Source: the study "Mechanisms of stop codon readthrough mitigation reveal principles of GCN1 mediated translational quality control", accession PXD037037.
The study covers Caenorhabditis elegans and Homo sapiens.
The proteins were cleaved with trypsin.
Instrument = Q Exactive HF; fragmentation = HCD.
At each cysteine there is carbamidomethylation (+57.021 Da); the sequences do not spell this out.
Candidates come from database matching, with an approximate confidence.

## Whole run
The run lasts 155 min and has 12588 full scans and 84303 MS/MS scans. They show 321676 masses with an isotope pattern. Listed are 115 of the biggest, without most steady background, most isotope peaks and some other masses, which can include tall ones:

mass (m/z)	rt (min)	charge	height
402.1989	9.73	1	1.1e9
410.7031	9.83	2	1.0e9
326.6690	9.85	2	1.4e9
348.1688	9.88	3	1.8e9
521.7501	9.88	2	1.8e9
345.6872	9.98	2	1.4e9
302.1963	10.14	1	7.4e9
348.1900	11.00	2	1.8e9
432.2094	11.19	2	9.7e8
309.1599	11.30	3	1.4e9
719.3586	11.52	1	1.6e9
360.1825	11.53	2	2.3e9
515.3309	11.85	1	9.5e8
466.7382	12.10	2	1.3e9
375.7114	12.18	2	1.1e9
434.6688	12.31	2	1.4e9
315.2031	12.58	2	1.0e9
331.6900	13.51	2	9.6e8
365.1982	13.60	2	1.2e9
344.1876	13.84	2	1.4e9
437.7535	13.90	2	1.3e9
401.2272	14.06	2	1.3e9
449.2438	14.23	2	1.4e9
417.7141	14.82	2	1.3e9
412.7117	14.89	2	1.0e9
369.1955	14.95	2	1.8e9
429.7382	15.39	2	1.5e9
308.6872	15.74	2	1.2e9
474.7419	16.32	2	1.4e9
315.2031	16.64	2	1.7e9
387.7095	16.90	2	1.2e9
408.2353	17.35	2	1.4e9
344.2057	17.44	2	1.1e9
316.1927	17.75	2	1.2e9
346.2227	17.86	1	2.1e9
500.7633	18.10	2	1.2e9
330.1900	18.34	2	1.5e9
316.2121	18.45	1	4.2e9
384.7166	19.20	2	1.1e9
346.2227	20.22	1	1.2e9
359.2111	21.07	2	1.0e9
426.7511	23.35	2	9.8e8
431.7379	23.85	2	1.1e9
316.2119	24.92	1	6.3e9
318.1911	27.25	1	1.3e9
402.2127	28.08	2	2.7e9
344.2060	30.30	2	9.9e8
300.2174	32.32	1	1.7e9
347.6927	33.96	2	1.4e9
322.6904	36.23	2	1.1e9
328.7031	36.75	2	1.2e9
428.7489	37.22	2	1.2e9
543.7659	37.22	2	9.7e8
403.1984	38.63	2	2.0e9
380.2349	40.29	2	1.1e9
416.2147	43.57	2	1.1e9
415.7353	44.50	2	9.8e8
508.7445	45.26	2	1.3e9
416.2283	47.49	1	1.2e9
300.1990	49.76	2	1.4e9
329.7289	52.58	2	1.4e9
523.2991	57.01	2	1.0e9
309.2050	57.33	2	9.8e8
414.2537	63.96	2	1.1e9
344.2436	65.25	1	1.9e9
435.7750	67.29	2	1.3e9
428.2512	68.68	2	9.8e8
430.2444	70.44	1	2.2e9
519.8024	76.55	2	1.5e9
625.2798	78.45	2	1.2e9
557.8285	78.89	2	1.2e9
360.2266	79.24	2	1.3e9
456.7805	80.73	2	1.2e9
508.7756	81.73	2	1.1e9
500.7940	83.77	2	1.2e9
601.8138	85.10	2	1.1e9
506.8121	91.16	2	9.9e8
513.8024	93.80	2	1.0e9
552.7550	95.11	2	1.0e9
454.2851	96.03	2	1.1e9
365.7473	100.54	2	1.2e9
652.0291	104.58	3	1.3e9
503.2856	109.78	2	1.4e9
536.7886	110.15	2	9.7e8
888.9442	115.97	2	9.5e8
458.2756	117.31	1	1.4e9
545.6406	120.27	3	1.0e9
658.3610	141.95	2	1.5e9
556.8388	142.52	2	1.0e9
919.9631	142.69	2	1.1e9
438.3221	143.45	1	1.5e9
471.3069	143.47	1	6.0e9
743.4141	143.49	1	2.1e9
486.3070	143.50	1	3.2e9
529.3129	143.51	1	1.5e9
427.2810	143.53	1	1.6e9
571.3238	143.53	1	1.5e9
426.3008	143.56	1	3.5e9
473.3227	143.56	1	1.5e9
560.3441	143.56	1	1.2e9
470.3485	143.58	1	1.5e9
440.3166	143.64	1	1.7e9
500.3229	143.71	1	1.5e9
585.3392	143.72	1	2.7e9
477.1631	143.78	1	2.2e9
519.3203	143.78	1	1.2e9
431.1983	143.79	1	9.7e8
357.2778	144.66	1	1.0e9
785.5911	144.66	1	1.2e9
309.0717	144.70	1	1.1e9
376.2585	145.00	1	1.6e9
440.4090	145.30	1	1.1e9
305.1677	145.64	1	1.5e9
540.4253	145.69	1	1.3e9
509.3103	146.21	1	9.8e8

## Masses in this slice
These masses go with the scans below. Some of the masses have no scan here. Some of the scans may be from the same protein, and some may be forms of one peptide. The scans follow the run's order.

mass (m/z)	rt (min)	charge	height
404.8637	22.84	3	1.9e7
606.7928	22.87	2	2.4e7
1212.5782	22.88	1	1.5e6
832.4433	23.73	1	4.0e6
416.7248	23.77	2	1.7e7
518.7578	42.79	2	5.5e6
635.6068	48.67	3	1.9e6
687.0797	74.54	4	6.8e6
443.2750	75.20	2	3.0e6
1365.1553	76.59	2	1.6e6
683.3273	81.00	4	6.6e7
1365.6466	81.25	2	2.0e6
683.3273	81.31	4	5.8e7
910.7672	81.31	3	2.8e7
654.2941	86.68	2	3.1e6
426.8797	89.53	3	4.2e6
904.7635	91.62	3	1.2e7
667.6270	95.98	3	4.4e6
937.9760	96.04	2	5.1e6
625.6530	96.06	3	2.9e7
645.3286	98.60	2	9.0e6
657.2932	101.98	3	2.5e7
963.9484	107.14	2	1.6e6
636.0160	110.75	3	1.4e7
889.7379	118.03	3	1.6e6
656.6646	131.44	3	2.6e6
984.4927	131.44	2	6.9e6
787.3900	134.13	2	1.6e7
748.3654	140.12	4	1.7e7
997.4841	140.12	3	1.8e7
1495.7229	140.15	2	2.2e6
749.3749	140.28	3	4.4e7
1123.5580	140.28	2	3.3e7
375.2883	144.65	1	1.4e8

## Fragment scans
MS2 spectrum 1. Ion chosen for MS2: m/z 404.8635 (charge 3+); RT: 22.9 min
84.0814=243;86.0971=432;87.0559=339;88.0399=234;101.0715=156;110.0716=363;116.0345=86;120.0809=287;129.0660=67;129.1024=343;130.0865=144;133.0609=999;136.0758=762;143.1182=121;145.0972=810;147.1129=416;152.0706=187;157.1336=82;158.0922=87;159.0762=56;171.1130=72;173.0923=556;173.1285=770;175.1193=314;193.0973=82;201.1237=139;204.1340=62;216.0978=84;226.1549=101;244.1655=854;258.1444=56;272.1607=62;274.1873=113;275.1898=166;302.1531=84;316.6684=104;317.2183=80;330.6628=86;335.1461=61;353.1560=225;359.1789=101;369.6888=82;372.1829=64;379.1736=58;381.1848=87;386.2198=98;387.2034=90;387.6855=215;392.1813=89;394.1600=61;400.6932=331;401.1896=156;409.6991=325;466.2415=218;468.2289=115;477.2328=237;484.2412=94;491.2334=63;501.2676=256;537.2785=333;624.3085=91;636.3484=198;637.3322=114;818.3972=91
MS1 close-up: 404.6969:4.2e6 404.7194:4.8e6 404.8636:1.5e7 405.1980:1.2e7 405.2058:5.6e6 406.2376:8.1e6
Shortlist:
1. TNHIGHTGYVN (very high)
Protein: Small ribosomal subunit protein RACK1 (rack-1, Q21215)
Peak assignments: 133.0609 is y1, 216.0978 is b2, 353.1560 is b3, 466.2415 is b4, 330.6628 is b6^2, 381.1848 is b7^2, 818.3972 is b8, 409.6991 is b8^2, 491.2334 is b9^2, 116.0345 is y1-NH3, 335.1461 is b3-H2O, 372.1829 is b7-H2O^2, 400.6932 is b8-H2O^2, 401.1896 is b8-NH3^2, 86.0971 is immonium L/I, 87.0559 is immonium N, 110.0716 is immonium H, 136.0758 is immonium Y

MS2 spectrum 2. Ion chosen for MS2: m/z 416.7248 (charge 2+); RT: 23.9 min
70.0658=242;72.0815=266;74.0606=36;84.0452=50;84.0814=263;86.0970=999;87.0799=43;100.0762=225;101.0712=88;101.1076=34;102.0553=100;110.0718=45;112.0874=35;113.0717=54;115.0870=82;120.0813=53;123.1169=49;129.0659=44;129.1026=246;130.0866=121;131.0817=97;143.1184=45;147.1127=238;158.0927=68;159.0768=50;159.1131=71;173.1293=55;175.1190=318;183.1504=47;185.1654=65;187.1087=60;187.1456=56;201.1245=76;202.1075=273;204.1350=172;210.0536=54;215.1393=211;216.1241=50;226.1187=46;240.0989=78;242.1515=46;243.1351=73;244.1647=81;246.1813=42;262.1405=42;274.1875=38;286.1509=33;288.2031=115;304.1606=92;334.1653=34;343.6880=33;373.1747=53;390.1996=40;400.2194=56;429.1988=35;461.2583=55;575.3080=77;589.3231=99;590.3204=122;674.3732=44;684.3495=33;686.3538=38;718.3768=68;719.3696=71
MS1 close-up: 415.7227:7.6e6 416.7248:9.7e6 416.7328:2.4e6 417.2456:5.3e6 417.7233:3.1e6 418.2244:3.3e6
Shortlist:
1. ASVEEAVK (high)
Protein: Hydroxysteroid dehydrogenase-like protein 2 (dhs-6, Q09979)
Peak assignments: 147.1127 is y1, 246.1813 is y2, 575.3080 is y5, 674.3732 is y6, 159.0768 is b2, 129.1026 is y1-H2O, 130.0866 is y1-NH3, 131.0817 is a2, 72.0815 is immonium V, 84.0452 is immonium E-H2O, 84.0814 is immonium K-NH3, 101.1076 is immonium K, 102.0553 is immonium E

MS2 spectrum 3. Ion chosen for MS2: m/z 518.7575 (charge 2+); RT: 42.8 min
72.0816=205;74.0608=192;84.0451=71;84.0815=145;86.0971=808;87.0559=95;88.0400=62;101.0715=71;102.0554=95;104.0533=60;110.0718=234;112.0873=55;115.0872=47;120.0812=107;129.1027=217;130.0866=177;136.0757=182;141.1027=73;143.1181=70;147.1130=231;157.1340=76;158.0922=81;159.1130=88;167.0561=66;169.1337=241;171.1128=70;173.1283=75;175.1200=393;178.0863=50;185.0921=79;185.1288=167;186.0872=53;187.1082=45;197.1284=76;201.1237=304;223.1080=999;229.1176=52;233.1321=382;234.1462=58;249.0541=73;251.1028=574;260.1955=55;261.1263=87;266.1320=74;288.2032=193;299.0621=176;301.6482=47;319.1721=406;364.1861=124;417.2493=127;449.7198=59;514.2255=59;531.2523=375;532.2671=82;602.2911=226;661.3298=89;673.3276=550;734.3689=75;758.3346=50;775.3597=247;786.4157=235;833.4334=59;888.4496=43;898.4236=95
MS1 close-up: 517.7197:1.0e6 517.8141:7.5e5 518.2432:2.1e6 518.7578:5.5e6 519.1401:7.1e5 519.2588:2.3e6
Shortlist:
1. SYIAAPDGSR (very high)
Protein: Beta-ureidopropionase (upb-1, Q19437)
Peak assignments: 175.1200 is y1, 319.1721 is y3, 531.2523 is y5, 266.1320 is y5^2, 602.2911 is y6, 301.6482 is y6^2, 673.3276 is y7, 786.4157 is y8, 251.1028 is b2, 364.1861 is b3, 775.3597 is b8, 158.0922 is y1-NH3, 514.2255 is y5-NH3, 223.1080 is a2, 157.1340 is IA-CO internal, 185.1288 is IA internal, 86.0971 is immonium L/I, 88.0400 is immonium D, 112.0873 is immonium R-NH3, 136.0757 is immonium Y

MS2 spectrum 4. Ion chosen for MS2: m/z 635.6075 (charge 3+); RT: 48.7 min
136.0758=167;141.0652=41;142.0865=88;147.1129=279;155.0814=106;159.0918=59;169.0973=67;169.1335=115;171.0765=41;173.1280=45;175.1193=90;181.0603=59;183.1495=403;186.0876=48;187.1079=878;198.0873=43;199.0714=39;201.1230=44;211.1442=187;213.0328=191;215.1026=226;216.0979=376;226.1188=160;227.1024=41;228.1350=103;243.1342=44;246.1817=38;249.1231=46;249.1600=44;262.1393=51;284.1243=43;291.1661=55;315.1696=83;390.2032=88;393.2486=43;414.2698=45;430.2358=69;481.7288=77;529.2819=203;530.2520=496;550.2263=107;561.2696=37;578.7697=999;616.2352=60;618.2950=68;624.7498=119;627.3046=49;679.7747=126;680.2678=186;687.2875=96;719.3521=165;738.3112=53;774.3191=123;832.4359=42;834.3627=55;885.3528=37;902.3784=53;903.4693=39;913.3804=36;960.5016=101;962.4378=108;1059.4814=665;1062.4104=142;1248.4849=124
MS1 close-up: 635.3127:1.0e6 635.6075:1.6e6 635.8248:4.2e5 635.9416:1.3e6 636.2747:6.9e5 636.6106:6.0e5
Shortlist:
1. DVSQVQWCQSHCQDK (very high)
Protein: ZP domain-containing protein (CELE_F52E1.14, Q2PJ97)
Peak assignments: 147.1129 is y1, 262.1393 is y2, 550.2263 is y4, 687.2875 is y5, 774.3191 is y6, 902.3784 is y7, 1062.4104 is y8, 1248.4849 is y9, 624.7498 is y9^2, 738.3112 is y11^2, 215.1026 is b2, 885.3528 is y7-NH3, 616.2352 is y9-NH3^2, 679.7747 is y10-H2O^2, 680.2678 is y10-NH3^2, 284.1243 is b3-H2O, 187.1079 is a2, 159.0918 is immonium W

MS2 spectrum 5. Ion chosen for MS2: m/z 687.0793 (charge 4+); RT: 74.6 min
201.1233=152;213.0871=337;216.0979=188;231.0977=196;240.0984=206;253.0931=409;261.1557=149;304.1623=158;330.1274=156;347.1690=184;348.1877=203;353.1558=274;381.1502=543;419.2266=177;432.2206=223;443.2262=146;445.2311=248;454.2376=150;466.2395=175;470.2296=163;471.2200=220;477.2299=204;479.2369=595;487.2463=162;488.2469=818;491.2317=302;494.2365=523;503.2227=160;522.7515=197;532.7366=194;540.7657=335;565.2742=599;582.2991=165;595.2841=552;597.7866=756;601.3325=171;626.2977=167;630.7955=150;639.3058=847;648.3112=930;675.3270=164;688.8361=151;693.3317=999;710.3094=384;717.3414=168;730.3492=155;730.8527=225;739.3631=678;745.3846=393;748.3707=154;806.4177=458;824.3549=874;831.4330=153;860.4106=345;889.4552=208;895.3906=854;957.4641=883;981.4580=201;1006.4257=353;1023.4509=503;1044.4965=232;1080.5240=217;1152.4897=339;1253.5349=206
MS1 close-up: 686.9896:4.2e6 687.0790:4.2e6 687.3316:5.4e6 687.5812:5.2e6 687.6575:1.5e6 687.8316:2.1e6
Shortlist:
1. TNHIGHTGYVNTVTVSP(+15.99)DGSLCASGGK (very low)
Protein: Small ribosomal subunit protein RACK1 (rack-1, Q21215), if the peptide is right
Peak assignments: 261.1557 is y3, 348.1877 is y4, 419.2266 is y5, 532.7366 is y11^2, 216.0979 is b2, 353.1558 is b3, 466.2395 is b4, 981.4580 is b9, 491.2317 is b9^2, 1080.5240 is b10, 540.7657 is b10^2, 597.7866 is b11^2, 648.3112 is b12^2, 748.3707 is b14^2, 639.3058 is b12-H2O^2, 688.8361 is b13-H2O^2, 739.3631 is b14-H2O^2, 445.2311 is HIGH internal

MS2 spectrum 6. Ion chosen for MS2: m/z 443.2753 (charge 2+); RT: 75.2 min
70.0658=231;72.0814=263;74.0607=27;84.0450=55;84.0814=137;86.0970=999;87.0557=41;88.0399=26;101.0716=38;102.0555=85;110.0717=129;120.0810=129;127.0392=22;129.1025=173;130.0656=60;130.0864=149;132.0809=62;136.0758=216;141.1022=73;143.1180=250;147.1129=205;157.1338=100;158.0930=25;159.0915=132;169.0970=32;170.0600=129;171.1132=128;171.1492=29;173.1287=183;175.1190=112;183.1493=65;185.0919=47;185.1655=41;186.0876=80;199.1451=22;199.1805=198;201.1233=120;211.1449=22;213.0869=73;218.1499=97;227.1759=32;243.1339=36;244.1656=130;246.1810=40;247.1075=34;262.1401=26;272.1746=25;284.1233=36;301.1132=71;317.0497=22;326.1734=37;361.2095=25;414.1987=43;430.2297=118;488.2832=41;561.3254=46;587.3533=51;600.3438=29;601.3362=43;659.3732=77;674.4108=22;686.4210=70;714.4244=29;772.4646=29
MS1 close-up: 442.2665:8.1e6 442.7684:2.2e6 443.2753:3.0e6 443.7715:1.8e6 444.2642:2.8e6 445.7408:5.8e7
Shortlist:
1. LLNADIVK (low)
Protein: Hydroxysteroid dehydrogenase-like protein 2 (dhs-6, Q09979), if the peptide is right
Peak assignments: 147.1129 is y1, 246.1810 is y2, 659.3732 is y6, 772.4646 is y7, 227.1759 is b2, 129.1025 is y1-H2O, 130.0864 is y1-NH3, 199.1805 is a2, 301.1132 is NAD internal, 414.1987 is LNAD internal, 72.0814 is immonium V, 84.0814 is immonium K-NH3, 86.0970 is immonium L/I, 87.0557 is immonium N, 88.0399 is immonium D

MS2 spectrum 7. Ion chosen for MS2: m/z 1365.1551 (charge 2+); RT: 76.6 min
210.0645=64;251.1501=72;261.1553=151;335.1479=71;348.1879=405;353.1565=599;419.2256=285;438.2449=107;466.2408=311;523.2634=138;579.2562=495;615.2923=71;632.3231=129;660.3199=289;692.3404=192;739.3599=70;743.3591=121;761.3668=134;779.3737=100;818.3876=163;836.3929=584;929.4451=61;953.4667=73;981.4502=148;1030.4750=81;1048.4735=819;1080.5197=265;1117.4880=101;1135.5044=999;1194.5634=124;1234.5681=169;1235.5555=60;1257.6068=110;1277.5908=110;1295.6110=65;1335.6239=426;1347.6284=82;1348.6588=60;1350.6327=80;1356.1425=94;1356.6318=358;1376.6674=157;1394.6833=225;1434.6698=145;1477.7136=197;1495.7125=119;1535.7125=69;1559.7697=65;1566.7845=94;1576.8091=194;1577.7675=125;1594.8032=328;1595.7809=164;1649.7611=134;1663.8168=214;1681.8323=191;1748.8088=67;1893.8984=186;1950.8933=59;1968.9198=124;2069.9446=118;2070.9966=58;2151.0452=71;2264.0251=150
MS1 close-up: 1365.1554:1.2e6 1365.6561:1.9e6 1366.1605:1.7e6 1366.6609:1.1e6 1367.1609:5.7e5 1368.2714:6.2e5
Against scan 1, this peptide measures about 1516.73 Da heavier. Shared peaks include scan 1's b3, b4 and b8. Moved by the same mass: that scan's y1 to 1649.7611 (y17 here).
Shortlist:
1. TNHIGHTGYVNTVTVSPDGSLCASGGK (very high)
Protein: Small ribosomal subunit protein RACK1 (rack-1, Q21215)
Peak assignments: 261.1553 is y3, 348.1879 is y4, 419.2256 is y5, 579.2562 is y6, 692.3404 is y7, 779.3737 is y8, 836.3929 is y9, 1048.4735 is y11, 1135.5044 is y12, 1234.5681 is y13, 1335.6239 is y14, 1434.6698 is y15, 1535.7125 is y16, 1649.7611 is y17, 1968.9198 is y20, 2264.0251 is y23, 1257.6068 is y25^2, 353.1565 is b3, 466.2408 is b4, 523.2634 is b5, 660.3199 is b6, 761.3668 is b7, 818.3876 is b8, 981.4502 is b9, 1080.5197 is b10, 1194.5634 is b11, 1295.6110 is b12, 1394.6833 is b13, 1495.7125 is b14, 1594.8032 is b15, 1681.8323 is b16, 1893.8984 is b18, 2151.0452 is b21, 1030.4750 is y11-H2O, 1117.4880 is y12-H2O, 335.1479 is b3-H2O, 743.3591 is b7-H2O, 1277.5908 is b12-H2O, 1376.6674 is b13-H2O, 1477.7136 is b14-H2O, 739.3599 is b14-H2O^2, 1576.8091 is b15-H2O, 1577.7675 is b15-NH3, 1663.8168 is b16-H2O, 438.2449 is a4, 632.3231 is a6, 1356.1425 is precursor-H2O^2, 1356.6318 is precursor-NH3^2, 251.1501 is HI internal

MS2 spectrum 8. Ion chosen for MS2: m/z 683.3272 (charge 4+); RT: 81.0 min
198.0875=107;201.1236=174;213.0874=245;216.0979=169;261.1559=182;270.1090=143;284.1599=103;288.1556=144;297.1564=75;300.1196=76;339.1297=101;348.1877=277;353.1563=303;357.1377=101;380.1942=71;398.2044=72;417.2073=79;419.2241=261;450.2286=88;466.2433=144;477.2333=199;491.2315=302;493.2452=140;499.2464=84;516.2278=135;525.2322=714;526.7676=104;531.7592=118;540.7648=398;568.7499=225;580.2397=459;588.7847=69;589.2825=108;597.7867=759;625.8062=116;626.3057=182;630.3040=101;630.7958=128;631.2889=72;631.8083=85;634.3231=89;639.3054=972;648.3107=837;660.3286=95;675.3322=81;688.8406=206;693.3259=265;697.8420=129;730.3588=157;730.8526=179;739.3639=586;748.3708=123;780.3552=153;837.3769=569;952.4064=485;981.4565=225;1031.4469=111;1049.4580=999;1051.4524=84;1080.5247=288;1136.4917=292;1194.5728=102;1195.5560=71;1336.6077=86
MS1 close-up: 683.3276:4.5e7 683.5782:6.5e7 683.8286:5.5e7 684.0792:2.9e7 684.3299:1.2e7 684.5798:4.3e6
Shortlist: unassigned

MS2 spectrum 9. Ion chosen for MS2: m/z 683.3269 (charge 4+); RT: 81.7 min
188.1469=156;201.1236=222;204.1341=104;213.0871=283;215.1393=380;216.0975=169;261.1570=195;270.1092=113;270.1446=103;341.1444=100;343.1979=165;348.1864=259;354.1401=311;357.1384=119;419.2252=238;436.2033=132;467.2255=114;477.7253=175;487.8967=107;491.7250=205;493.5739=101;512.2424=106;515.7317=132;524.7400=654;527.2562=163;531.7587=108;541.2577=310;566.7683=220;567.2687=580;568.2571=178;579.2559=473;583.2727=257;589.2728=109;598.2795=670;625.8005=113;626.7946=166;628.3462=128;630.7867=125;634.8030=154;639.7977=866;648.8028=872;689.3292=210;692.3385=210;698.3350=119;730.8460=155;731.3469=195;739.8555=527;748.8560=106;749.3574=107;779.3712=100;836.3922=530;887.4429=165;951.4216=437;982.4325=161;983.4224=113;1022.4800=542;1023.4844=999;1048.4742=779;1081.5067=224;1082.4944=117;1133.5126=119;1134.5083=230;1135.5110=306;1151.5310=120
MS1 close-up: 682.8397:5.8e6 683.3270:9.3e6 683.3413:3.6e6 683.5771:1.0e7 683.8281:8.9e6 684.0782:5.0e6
Compared with scan 7, this peptide measures about 0.98 Da heavier. The peaks in common include scan 7's y4, y5, y6, y7, y8, y9, y11 and y12. Shifted by that mass: scan 7's b3 to 354.1401, b4 to 467.2255, b9 to 982.4325, b10 to 1081.5067.
Shortlist:
1. TN(+0.98)HIGHTGYVNTVTVSPDGSLCASGGK (high)
Protein: Small ribosomal subunit protein RACK1 (rack-1, Q21215)
Peak assignments: 204.1341 is y2, 261.1570 is y3, 348.1864 is y4, 419.2252 is y5, 579.2559 is y6, 692.3385 is y7, 779.3712 is y8, 836.3922 is y9, 951.4216 is y10, 1048.4742 is y11, 524.7400 is y11^2, 1135.5110 is y12, 568.2571 is y12^2, 354.1401 is b3, 467.2255 is b4, 982.4325 is b9, 491.7250 is b9^2, 1081.5067 is b10, 541.2577 is b10^2, 598.2795 is b11^2, 648.8028 is b12^2, 698.3350 is b13^2, 748.8560 is b14^2, 515.7317 is y11-H2O^2, 589.2728 is b11-H2O^2, 639.7977 is b12-H2O^2, 689.3292 is b13-H2O^2, 739.8555 is b14-H2O^2, 201.1236 is TV internal, 213.0871 is PD internal, 216.0975 is NT internal, 270.1092 is PDG internal, 357.1384 is SPDG internal, 749.3574 is b14^2 isotope

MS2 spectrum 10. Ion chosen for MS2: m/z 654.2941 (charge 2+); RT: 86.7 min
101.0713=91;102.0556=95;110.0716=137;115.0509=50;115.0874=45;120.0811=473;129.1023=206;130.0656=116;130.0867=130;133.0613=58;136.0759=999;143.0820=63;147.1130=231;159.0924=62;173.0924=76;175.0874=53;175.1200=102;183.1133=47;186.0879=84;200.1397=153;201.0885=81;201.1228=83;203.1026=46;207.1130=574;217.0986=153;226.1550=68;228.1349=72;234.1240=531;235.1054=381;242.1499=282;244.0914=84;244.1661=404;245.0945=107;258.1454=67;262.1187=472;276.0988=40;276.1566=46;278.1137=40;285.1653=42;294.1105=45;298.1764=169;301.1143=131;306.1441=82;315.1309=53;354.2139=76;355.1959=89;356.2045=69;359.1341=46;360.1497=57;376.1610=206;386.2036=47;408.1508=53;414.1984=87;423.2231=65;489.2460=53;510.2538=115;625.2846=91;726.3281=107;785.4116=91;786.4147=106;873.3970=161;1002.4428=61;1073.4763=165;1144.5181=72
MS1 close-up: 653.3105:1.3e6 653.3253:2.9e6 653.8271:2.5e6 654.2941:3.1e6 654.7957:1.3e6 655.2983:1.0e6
Shortlist:
1. YAAEFTDSFEK (very high)
Protein: COP9 signalosome complex subunit 6 (csn-6, Q95PZ0)
Peak assignments: 147.1130 is y1, 276.1566 is y2, 423.2231 is y3, 510.2538 is y4, 625.2846 is y5, 726.3281 is y6, 873.3970 is y7, 1002.4428 is y8, 1073.4763 is y9, 1144.5181 is y10, 235.1054 is b2, 306.1441 is b3, 129.1023 is y1-H2O, 130.0867 is y1-NH3, 258.1454 is y2-H2O, 217.0986 is b2-H2O, 207.1130 is a2, 115.0874 is AA-CO internal, 143.0820 is AA internal, 173.0924 is AE-CO internal, 201.0885 is AE internal, 102.0556 is immonium E, 120.0811 is immonium F, 136.0759 is immonium Y

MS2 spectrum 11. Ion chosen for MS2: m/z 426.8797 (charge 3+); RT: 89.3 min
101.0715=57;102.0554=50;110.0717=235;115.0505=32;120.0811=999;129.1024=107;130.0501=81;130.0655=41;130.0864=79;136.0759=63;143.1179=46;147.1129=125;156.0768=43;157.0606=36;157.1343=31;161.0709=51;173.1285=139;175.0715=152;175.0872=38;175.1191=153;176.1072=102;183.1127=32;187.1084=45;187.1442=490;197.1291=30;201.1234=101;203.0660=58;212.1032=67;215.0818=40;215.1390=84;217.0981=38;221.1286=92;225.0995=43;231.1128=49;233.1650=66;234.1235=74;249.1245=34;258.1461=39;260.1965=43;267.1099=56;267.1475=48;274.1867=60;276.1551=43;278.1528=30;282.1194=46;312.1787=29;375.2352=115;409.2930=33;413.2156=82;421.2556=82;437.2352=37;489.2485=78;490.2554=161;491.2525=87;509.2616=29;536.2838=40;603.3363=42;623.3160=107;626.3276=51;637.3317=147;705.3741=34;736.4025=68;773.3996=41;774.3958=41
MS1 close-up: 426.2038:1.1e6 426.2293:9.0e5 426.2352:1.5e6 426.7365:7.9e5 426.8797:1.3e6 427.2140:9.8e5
Shortlist:
1. NFGSHLSDFVR (very high)
Protein: Tetraspanin (tsp-9, Q18177)
Peak assignments: 175.1191 is y1, 274.1867 is y2, 421.2556 is y3, 536.2838 is y4, 623.3160 is y5, 736.4025 is y6, 437.2352 is y7^2, 509.2616 is y9^2, 234.1235 is a2, 282.1194 is GSH internal, 110.0717 is immonium H, 120.0811 is immonium F

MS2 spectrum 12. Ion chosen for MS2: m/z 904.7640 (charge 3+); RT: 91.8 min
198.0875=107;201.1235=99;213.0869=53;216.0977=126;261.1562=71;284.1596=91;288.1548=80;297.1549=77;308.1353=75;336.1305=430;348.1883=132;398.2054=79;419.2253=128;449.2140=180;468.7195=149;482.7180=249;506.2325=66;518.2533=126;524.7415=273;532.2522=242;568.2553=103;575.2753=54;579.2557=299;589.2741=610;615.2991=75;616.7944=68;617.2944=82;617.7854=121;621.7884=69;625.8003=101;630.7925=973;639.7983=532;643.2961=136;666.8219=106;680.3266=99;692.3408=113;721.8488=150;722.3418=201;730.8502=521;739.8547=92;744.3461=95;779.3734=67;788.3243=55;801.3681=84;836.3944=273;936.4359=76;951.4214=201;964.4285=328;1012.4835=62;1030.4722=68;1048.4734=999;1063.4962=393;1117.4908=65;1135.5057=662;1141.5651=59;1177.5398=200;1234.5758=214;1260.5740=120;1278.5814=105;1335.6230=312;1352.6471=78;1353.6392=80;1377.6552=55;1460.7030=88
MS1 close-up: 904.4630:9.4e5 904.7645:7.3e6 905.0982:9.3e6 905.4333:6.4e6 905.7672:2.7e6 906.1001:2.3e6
Compared with scan 7, this peptide measures about 17.03 Da lighter. The peaks in common include that scan's y6, y7, y8, y9, y11, y12, y13 and y14. Shifted by that mass: that scan's b3 to 336.1305, b4 to 449.2140, b5 to 506.2325, b6 to 643.2961, b7 to 744.3461.
Shortlist:
1. TN(-17.03)HIGHTGYVNTVTVSPDGSLCASGGK (low)
Protein: Small ribosomal subunit protein RACK1 (rack-1, Q21215), if the peptide is right
Peak assignments: 261.1562 is y3, 348.1883 is y4, 419.2253 is y5, 579.2557 is y6, 692.3408 is y7, 779.3734 is y8, 836.3944 is y9, 951.4214 is y10, 1048.4734 is y11, 524.7415 is y11^2, 1135.5057 is y12, 568.2553 is y12^2, 1234.5758 is y13, 617.7854 is y13^2, 1335.6230 is y14, 336.1305 is b3, 449.2140 is b4, 506.2325 is b5, 643.2961 is b6, 744.3461 is b7, 801.3681 is b8, 964.4285 is b9, 482.7180 is b9^2, 1063.4962 is b10, 532.2522 is b10^2, 1177.5398 is b11, 589.2741 is b11^2, 1278.5814 is b12, 639.7983 is b12^2, 1377.6552 is b13, 739.8547 is b14^2, 1030.4722 is y11-H2O, 1117.4908 is y12-H2O, 1260.5740 is b12-H2O, 630.7925 is b12-H2O^2, 680.3266 is b13-H2O^2, 1460.7030 is b14-H2O, 730.8502 is b14-H2O^2, 308.1353 is a3, 615.2991 is a6, 936.4359 is a9, 198.0875 is NT-H2O internal, 201.1235 is TV internal, 213.0869 is PD internal, 216.0977 is NT internal, 284.1596 is VSP internal, 288.1548 is TVS internal

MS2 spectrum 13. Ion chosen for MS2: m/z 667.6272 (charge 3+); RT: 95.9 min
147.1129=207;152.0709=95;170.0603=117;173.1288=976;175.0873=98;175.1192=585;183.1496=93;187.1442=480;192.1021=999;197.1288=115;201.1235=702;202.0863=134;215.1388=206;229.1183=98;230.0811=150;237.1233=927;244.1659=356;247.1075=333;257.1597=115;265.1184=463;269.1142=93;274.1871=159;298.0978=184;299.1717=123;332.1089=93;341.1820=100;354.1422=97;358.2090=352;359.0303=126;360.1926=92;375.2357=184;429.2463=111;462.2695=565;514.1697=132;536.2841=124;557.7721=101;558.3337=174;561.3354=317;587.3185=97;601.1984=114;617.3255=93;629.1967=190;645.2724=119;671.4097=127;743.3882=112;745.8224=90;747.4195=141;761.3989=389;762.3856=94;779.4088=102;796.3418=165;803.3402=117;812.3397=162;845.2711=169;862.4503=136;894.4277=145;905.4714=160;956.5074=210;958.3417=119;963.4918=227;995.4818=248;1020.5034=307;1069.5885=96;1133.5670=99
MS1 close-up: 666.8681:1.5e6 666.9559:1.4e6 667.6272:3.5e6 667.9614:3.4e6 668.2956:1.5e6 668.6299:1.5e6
Shortlist:
1. YTITDDCHTDW(+31.99)VSTVR (moderate)
Protein: Small ribosomal subunit protein RACK1 (rack-1, Q21215), if the peptide is right
Peak assignments: 175.1192 is y1, 274.1871 is y2, 375.2357 is y3, 462.2695 is y4, 561.3354 is y5, 779.4088 is y6, 894.4277 is y7, 995.4818 is y8, 812.3397 is y13^2, 265.1184 is b2, 257.1597 is y2-NH3, 358.2090 is y3-NH3, 761.3989 is y6-H2O, 762.3856 is y6-NH3, 557.7721 is y9-H2O^2, 803.3402 is y13-H2O^2, 247.1075 is b2-H2O, 360.1926 is b3-H2O, 237.1233 is a2, 332.1089 is TDD internal, 354.1422 is HTD internal, 514.1697 is DCHT internal

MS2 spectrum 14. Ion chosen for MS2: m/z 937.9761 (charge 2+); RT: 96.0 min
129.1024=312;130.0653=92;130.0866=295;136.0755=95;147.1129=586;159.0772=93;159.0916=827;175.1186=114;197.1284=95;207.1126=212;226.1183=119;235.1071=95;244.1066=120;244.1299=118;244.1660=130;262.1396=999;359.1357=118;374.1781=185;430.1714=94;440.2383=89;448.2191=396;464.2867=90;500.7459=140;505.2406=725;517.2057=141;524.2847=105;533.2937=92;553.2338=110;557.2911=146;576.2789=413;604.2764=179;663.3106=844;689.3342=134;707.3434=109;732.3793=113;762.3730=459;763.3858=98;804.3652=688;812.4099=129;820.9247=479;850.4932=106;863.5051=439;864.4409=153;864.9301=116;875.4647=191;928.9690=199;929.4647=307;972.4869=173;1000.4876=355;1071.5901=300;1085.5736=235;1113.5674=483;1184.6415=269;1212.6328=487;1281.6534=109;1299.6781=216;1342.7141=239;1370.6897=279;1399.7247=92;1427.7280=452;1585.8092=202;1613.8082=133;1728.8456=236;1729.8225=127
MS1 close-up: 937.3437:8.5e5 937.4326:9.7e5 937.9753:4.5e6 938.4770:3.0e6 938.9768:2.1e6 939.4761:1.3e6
Shortlist:
1. FSPSNRDPVIVSAGWDK (very high)
Protein: Small ribosomal subunit protein RACK1 (rack-1, Q21215)
Peak assignments: 147.1129 is y1, 262.1396 is y2, 448.2191 is y3, 505.2406 is y4, 576.2789 is y5, 663.3106 is y6, 762.3730 is y7, 875.4647 is y8, 1071.5901 is y10, 1342.7141 is y12, 820.9247 is y15^2, 864.4409 is y16^2, 235.1071 is b2, 689.3342 is b6, 804.3652 is b7, 1000.4876 is b9, 500.7459 is b9^2, 1113.5674 is b10, 557.2911 is b10^2, 1212.6328 is b11, 1299.6781 is b12, 1427.7280 is b14, 1613.8082 is b15, 1728.8456 is b16, 864.9301 is b16^2, 129.1024 is y1-H2O, 130.0866 is y1-NH3, 244.1299 is y2-H2O, 763.3858 is y14-H2O^2, 812.4099 is y15-NH3^2, 1281.6534 is b12-H2O, 207.1126 is a2, 972.4869 is a9, 1085.5736 is a10, 1184.6415 is a11, 1585.8092 is a15, 928.9690 is precursor-H2O^2, 929.4647 is precursor-NH3^2, 159.0772 is SA internal, 197.1284 is PV internal, 244.1066 is GW internal, 359.1357 is GWD internal, 430.1714 is AGWD internal, 159.0916 is immonium W

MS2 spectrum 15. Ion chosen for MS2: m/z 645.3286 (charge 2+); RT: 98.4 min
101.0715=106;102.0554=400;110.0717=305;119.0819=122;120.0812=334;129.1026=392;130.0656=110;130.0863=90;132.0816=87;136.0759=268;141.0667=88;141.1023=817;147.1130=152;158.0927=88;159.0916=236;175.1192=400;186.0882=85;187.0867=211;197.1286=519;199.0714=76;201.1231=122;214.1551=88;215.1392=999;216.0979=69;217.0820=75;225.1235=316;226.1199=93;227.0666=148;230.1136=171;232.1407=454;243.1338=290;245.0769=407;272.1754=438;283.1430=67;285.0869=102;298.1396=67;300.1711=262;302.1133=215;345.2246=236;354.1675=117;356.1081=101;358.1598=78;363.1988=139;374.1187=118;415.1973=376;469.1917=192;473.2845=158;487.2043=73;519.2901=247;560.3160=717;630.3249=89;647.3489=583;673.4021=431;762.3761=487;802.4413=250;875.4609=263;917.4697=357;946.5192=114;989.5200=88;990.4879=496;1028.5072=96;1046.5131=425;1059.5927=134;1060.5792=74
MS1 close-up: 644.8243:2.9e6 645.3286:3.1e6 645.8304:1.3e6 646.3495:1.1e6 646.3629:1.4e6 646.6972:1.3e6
Shortlist:
1. LWDLN(+0.98)QGVSTR (very high)
Protein: Small ribosomal subunit protein RACK1 (rack-1, Q21215)
Peak assignments: 175.1192 is y1, 363.1988 is y3, 519.2901 is y5, 647.3489 is y6, 762.3761 is y7, 875.4609 is y8, 990.4879 is y9, 300.1711 is b2, 415.1973 is b3, 158.0927 is y1-NH3, 630.3249 is y6-NH3, 272.1754 is a2, 101.0715 is immonium Q, 159.0916 is immonium W
Probably mixed in: ELEDELSQIGR (2+, m/z 644.82): 232.1407 is y2, 243.1338 is b2, 345.2246 is y3, 473.2845 is y4, 487.2043 is b4, 560.3160 is y5, 673.4021 is y6, 802.4413 is y7, 917.4697 is y8, 1046.5131 is y9

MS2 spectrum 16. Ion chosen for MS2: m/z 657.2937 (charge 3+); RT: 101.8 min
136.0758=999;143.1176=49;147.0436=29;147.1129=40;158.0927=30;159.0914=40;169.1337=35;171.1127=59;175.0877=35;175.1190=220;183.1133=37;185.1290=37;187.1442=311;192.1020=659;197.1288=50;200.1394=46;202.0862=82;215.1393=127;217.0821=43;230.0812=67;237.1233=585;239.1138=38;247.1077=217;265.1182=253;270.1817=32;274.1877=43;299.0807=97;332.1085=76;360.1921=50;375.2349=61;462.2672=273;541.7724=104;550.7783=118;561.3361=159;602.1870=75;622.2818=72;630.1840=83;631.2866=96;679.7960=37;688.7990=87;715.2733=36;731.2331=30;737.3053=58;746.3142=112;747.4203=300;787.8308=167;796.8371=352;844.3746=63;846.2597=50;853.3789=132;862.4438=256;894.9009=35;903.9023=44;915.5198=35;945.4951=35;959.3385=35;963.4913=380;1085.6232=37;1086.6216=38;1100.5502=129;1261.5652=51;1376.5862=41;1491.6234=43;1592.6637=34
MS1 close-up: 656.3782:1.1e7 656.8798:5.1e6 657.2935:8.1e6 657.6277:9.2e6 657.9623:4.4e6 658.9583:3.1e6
Shortlist: unassigned

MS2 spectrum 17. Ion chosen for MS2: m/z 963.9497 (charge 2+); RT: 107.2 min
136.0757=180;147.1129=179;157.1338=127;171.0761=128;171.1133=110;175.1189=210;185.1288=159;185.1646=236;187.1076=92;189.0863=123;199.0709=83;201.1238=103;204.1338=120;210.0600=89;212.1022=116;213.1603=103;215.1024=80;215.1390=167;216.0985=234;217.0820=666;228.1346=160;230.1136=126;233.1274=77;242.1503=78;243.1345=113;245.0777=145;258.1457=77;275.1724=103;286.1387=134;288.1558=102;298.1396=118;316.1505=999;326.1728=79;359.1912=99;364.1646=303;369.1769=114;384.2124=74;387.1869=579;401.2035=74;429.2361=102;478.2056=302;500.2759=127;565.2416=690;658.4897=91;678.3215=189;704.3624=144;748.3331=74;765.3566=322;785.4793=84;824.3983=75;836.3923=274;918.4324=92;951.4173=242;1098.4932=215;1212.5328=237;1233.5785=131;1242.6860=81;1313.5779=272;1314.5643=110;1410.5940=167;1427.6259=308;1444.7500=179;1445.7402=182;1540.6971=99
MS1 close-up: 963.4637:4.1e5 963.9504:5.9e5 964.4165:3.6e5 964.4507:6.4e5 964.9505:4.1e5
Shortlist:
1. TDVALNTNFDASLSNCGK (very high)
Protein: ZP domain-containing protein (CELE_F52E1.14, Q2PJ97)
Peak assignments: 147.1129 is y1, 204.1338 is y2, 364.1646 is y3, 478.2056 is y4, 565.2416 is y5, 678.3215 is y6, 765.3566 is y7, 836.3923 is y8, 951.4173 is y9, 1098.4932 is y10, 1212.5328 is y11, 1313.5779 is y12, 1427.6259 is y13, 1540.6971 is y14, 217.0820 is b2, 316.1505 is b3, 387.1869 is b4, 500.2759 is b5, 187.1076 is y2-NH3, 748.3331 is y7-NH3, 1410.5940 is y13-NH3, 199.0709 is b2-H2O, 298.1396 is b3-H2O, 369.1769 is b4-H2O, 189.0863 is a2, 288.1558 is a3, 359.1912 is a4, 157.1338 is AL-CO internal, 171.1133 is VA internal, 185.1288 is AL internal, 201.1238 is SL internal, 215.1024 is DV internal, 216.0985 is NT internal, 228.1346 is LN internal, 286.1387 is DVA internal

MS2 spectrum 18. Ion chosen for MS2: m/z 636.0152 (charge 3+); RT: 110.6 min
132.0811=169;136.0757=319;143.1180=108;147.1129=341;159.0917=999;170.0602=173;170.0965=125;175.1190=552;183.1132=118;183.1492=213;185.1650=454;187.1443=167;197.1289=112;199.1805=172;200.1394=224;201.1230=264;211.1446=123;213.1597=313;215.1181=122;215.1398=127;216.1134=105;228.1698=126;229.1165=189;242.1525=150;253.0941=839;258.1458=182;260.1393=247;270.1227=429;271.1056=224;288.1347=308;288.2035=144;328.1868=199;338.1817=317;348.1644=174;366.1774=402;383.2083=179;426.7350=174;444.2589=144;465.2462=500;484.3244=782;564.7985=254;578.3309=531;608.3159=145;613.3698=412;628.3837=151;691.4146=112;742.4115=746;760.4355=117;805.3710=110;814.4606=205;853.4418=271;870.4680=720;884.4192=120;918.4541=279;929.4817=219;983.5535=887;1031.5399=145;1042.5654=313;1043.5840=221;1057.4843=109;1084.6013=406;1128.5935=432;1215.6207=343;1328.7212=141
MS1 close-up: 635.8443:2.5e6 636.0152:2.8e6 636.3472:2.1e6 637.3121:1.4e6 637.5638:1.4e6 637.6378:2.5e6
Shortlist:
1. HDIVIISPILERDEEK (very high)
Protein: Beta-ureidopropionase (upb-1, Q19437)
Peak assignments: 147.1129 is y1, 805.3710 is y6, 918.4541 is y7, 1031.5399 is y8, 1128.5935 is y9, 564.7985 is y9^2, 1215.6207 is y10, 608.3159 is y10^2, 253.0941 is b2, 366.1774 is b3, 465.2462 is b4, 578.3309 is b5, 691.4146 is b6, 258.1458 is y2-H2O, 348.1644 is b3-H2O, 760.4355 is b7-H2O, 742.4115 is b13-H2O^2, 338.1817 is a3, 328.1868 is DIV internal
Probably mixed in: WTLQEEPVLR (2+, m/z 635.84): 175.1190 is y1, 288.1347 is b2, 288.2035 is y2, 484.3244 is y4, 613.3698 is y5, 870.4680 is y7, 884.4192 is b7, 983.5535 is y8, 1084.6013 is y9

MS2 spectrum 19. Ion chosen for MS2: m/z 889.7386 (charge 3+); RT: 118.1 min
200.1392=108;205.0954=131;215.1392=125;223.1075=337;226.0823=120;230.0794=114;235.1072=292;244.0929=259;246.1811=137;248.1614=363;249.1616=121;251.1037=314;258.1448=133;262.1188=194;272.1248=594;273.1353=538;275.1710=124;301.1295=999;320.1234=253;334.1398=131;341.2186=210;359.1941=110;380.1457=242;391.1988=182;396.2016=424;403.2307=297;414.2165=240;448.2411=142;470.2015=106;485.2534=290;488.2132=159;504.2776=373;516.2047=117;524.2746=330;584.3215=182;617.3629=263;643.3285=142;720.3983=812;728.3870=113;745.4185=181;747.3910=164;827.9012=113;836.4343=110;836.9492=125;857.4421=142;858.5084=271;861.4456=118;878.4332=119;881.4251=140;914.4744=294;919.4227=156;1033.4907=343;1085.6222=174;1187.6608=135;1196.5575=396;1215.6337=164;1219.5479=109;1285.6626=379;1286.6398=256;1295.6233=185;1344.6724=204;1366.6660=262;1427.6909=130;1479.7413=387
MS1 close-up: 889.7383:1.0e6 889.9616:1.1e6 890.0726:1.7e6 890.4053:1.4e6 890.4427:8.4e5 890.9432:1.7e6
Shortlist:
1. VGDFNESTYYM(+15.99)ESTLGHPVFETK (high)
Protein: Beta-ureidopropionase (upb-1, Q19437)
Peak assignments: 248.1614 is y2, 524.2746 is y4, 720.3983 is y6, 857.4421 is y7, 914.4744 is y8, 1215.6337 is y11, 1344.6724 is y12, 827.9012 is y14^2, 272.1248 is b3, 359.1941 is y3-H2O, 516.2047 is b5-NH3, 320.1234 is GDF internal

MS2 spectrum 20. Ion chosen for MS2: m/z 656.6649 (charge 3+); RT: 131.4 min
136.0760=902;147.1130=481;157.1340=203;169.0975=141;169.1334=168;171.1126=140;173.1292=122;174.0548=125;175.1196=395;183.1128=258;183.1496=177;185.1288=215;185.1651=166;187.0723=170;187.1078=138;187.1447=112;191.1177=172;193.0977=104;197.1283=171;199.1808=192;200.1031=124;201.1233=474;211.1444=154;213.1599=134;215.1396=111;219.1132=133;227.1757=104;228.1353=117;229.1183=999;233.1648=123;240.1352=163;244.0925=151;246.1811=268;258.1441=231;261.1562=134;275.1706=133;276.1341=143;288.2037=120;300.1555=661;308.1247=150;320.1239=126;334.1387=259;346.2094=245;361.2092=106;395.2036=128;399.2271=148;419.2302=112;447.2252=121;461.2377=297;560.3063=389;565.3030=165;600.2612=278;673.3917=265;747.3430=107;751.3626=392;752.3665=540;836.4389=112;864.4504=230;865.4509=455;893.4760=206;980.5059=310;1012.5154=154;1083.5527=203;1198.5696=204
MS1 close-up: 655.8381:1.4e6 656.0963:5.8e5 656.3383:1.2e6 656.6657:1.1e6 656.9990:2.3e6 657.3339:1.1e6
Shortlist:
1. LAQDGDFQLSGYIVDAQK (very high)
Protein: Beta-ureidopropionase (upb-1, Q19437)
Peak assignments: 147.1130 is y1, 275.1706 is y2, 346.2094 is y3, 461.2377 is y4, 560.3063 is y5, 673.3917 is y6, 893.4760 is y8, 980.5059 is y9, 185.1288 is b2, 600.2612 is b6, 747.3430 is b7, 258.1441 is y2-NH3, 157.1340 is a2, 308.1247 is SGY internal, 320.1239 is GDF internal, 399.2271 is IVDA internal, 136.0760 is immonium Y
Probably mixed in: IDAFLGEGFDVK (2+, m/z 655.84): 229.1183 is b2, 246.1811 is y2, 300.1555 is b3, 361.2092 is y3, 447.2252 is b4, 565.3030 is y5, 751.3626 is y7, 864.4504 is y8

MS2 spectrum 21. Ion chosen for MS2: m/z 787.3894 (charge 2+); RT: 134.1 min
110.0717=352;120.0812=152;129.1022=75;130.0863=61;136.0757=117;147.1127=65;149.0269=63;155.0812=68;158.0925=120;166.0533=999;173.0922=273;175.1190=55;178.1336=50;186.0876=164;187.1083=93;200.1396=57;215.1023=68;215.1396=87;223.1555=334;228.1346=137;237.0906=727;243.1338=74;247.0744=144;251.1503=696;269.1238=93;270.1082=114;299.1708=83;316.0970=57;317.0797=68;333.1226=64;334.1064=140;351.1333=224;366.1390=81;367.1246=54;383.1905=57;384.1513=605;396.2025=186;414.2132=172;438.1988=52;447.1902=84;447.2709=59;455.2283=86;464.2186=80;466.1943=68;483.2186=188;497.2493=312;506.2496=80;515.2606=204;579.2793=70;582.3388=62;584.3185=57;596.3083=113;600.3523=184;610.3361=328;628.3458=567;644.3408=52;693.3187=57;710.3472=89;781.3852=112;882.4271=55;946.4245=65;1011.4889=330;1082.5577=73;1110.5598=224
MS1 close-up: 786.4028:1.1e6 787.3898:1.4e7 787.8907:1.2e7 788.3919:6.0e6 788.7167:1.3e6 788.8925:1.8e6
Shortlist:
1. HLYTLPGNDVINAM(+15.99) (very high)
Protein: Small ribosomal subunit protein RACK1 (rack-1, Q21215)
Peak assignments: 166.0533 is y1, 237.0906 is y2, 351.1333 is y3, 464.2186 is y4, 946.4245 is y9, 251.1503 is b2, 414.2132 is b3, 515.2606 is b4, 628.3458 is b5, 1011.4889 is b9, 506.2496 is b9^2, 1110.5598 is b10, 173.0922 is y2-CH4SO, 333.1226 is y3-H2O, 334.1064 is y3-NH3, 447.1902 is y4-NH3, 882.4271 is y9-CH4SO, 396.2025 is b3-H2O, 497.2493 is b4-H2O, 610.3361 is b5-H2O, 223.1555 is a2, 600.3523 is a5, 1082.5577 is a10, 155.0812 is PG internal, 158.0925 is NA-CO internal, 186.0876 is NA internal, 187.1083 is DV-CO internal, 200.1396 is IN-CO internal, 215.1023 is DV internal, 215.1396 is TL internal, 228.1346 is IN internal, 269.1238 is PGN internal, 299.1708 is INA internal, 384.1513 is PGND internal, 483.2186 is PGNDV internal, 596.3083 is PGNDVI internal, 110.0717 is immonium H, 136.0757 is immonium Y

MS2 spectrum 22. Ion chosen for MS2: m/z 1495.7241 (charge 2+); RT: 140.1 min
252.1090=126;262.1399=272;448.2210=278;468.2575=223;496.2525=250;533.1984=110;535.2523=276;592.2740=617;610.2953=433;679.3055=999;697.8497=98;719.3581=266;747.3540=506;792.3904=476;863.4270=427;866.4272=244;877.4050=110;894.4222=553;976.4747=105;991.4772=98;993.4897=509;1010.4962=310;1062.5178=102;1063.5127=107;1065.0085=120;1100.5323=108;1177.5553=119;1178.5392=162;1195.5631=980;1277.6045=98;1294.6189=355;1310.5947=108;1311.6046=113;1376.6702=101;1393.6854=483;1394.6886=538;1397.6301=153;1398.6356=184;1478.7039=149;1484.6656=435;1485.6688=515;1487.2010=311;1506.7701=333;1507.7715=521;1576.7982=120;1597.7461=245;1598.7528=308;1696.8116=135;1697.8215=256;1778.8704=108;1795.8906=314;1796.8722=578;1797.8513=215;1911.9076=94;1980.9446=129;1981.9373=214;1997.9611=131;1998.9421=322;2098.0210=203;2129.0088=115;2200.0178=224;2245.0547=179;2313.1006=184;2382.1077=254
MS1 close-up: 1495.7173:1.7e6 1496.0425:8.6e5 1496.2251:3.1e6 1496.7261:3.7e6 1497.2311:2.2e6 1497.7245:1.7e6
Shortlist:
1. SLTGHNHFVSDVVISSDGQFALSGSWDK (very high)
Protein: Small ribosomal subunit protein RACK1 (rack-1, Q21215)
Peak assignments: 262.1399 is y2, 448.2210 is y3, 535.2523 is y4, 592.2740 is y5, 679.3055 is y6, 792.3904 is y7, 863.4270 is y8, 1010.4962 is y9, 1310.5947 is y12, 1397.6301 is y13, 1484.6656 is y14, 1597.7461 is y15, 1696.8116 is y16, 1997.9611 is y19, 496.2525 is b5, 610.2953 is b6, 747.3540 is b7, 894.4222 is b8, 993.4897 is b9, 1294.6189 is b12, 1393.6854 is b13, 1506.7701 is b14, 1980.9446 is b19, 1778.8704 is y17-NH3, 1062.5178 is b10-H2O, 1376.6702 is b13-NH3, 468.2575 is a5, 719.3581 is a7, 866.4272 is a8, 1487.2010 is precursor-NH3^2, 252.1090 is HN internal, 1063.5127 is b10-H2O isotope, 1311.6046 is y12 isotope, 1394.6886 is b13 isotope, 1398.6356 is y13 isotope, 1485.6688 is y14 isotope, 1507.7715 is b14 isotope, 1598.7528 is y15 isotope, 1697.8215 is y16 isotope, 1981.9373 is b19 isotope

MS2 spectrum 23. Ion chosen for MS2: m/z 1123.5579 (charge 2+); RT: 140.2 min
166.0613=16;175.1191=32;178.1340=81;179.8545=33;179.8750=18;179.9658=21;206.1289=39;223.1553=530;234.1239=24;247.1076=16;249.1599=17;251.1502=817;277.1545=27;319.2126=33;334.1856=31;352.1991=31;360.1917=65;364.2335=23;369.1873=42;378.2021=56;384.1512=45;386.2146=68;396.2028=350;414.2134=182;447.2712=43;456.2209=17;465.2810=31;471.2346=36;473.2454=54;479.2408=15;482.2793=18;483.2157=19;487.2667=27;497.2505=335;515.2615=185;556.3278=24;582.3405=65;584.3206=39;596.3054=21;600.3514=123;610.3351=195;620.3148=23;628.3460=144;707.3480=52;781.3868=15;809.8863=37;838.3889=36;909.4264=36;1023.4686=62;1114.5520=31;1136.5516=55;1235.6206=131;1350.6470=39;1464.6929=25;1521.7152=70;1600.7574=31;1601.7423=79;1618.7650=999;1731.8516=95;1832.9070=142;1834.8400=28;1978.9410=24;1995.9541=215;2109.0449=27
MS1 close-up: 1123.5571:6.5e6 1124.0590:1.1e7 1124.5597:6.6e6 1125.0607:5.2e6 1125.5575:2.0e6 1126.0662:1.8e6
Against scan 21, the neutral mass is about 672.34 Da heavier. The peaks in common include scan 21's b2, b3, b4 and b5. Moved by the same mass: scan 21's y1 to 838.3889 (y7 here), y2 to 909.4264 (y8 here), y3 to 1023.4686 (y9 here), y4 to 1136.5516 (y10 here), y9 to 1618.7650 (y15 here).
Shortlist:
1. HLYTLPGNDVINAMSFSPNR (very high)
Protein: Small ribosomal subunit protein RACK1 (rack-1, Q21215)
Peak assignments: 175.1191 is y1, 386.2146 is y3, 473.2454 is y4, 620.3148 is y5, 707.3480 is y6, 838.3889 is y7, 909.4264 is y8, 1023.4686 is y9, 1136.5516 is y10, 1235.6206 is y11, 1350.6470 is y12, 1464.6929 is y13, 1521.7152 is y14, 1618.7650 is y15, 809.8863 is y15^2, 1731.8516 is y16, 1832.9070 is y17, 1995.9541 is y18, 2109.0449 is y19, 251.1502 is b2, 414.2134 is b3, 515.2615 is b4, 628.3460 is b5, 369.1873 is y3-NH3, 456.2209 is y4-NH3, 1600.7574 is y15-H2O, 1601.7423 is y15-NH3, 1978.9410 is y18-NH3, 396.2028 is b3-H2O, 497.2505 is b4-H2O, 610.3351 is b5-H2O, 223.1553 is a2, 487.2667 is a4, 600.3514 is a5, 1114.5520 is precursor-H2O^2, 249.1599 is LY-CO internal, 277.1545 is LY internal, 360.1917 is LYT-H2O internal, 378.2021 is LYT internal, 384.1512 is PGND internal, 596.3054 is PGNDVI internal

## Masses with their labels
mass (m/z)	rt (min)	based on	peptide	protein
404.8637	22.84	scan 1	TNHIGHTGYVN	rack-1
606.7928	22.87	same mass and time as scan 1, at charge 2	TNHIGHTGYVN	rack-1
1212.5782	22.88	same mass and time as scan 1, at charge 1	TNHIGHTGYVN	rack-1
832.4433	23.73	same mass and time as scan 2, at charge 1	ASVEEAVK	dhs-6
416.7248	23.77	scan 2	ASVEEAVK	dhs-6
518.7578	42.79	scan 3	SYIAAPDGSR	upb-1
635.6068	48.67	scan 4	DVSQVQWCQSHCQDK	ZP domain-containing protein (Q2PJ97)
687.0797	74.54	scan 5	TNHIGHTGYVNTVTVSP(+15.99)DGSLCASGGK (only a guess)	rack-1, if the peptide is right
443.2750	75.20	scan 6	LLNADIVK (only a guess)	dhs-6, if the peptide is right
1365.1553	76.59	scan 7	TNHIGHTGYVNTVTVSPDGSLCASGGK	rack-1
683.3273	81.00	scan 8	unknown	-
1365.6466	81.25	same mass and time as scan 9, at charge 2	TN(+0.98)HIGHTGYVNTVTVSPDGSLCASGGK	rack-1
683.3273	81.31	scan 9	TN(+0.98)HIGHTGYVNTVTVSPDGSLCASGGK	rack-1
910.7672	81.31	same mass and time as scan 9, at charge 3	TN(+0.98)HIGHTGYVNTVTVSPDGSLCASGGK	rack-1
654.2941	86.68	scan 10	YAAEFTDSFEK	csn-6
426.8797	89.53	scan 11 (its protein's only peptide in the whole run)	NFGSHLSDFVR	tsp-9 (rests on one peptide)
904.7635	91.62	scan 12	TN(-17.03)HIGHTGYVNTVTVSPDGSLCASGGK (uncertain)	rack-1, if the peptide is right
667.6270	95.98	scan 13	YTITDDCHTDW(+31.99)VSTVR (uncertain)	rack-1, if the peptide is right
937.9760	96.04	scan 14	FSPSNRDPVIVSAGWDK	rack-1
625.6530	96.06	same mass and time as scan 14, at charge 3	FSPSNRDPVIVSAGWDK	rack-1
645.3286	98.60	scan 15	LWDLN(+0.98)QGVSTR	rack-1
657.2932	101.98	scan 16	unknown	-
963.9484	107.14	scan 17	TDVALNTNFDASLSNCGK	ZP domain-containing protein (Q2PJ97)
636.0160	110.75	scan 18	HDIVIISPILERDEEK	upb-1
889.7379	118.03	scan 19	VGDFNESTYYM(+15.99)ESTLGHPVFETK	upb-1
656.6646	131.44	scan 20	LAQDGDFQLSGYIVDAQK	upb-1
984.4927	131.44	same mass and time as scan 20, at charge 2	LAQDGDFQLSGYIVDAQK	upb-1
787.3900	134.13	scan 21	HLYTLPGNDVINAM(+15.99)	rack-1
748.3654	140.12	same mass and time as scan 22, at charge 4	SLTGHNHFVSDVVISSDGQFALSGSWDK	rack-1
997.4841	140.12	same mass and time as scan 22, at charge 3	SLTGHNHFVSDVVISSDGQFALSGSWDK	rack-1
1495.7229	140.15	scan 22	SLTGHNHFVSDVVISSDGQFALSGSWDK	rack-1
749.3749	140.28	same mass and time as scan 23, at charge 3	HLYTLPGNDVINAMSFSPNR	rack-1
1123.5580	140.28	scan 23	HLYTLPGNDVINAMSFSPNR	rack-1
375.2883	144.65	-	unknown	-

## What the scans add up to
- Scans 1, 7, 9, 14, 15, 21, 22 and 23: 7 peptides of Small ribosomal subunit protein RACK1 (rack-1, Q21215). These scans cover residues 64-91, 95-105, 162-178, 192-218 and 232-251 of its 325 residues. Scans 5, 12 and 13 may belong here too.
- Scans 3, 18, 19 and 20: 4 peptides of Beta-ureidopropionase (upb-1, Q19437). These scans cover residues 48-65, 160-175, 204-226 and 319-328 of its 387 residues.
- Scans 4 and 17: 2 peptides of ZP domain-containing protein (CELE_F52E1.14, Q2PJ97). These scans cover residues 84-116 of its 203 residues.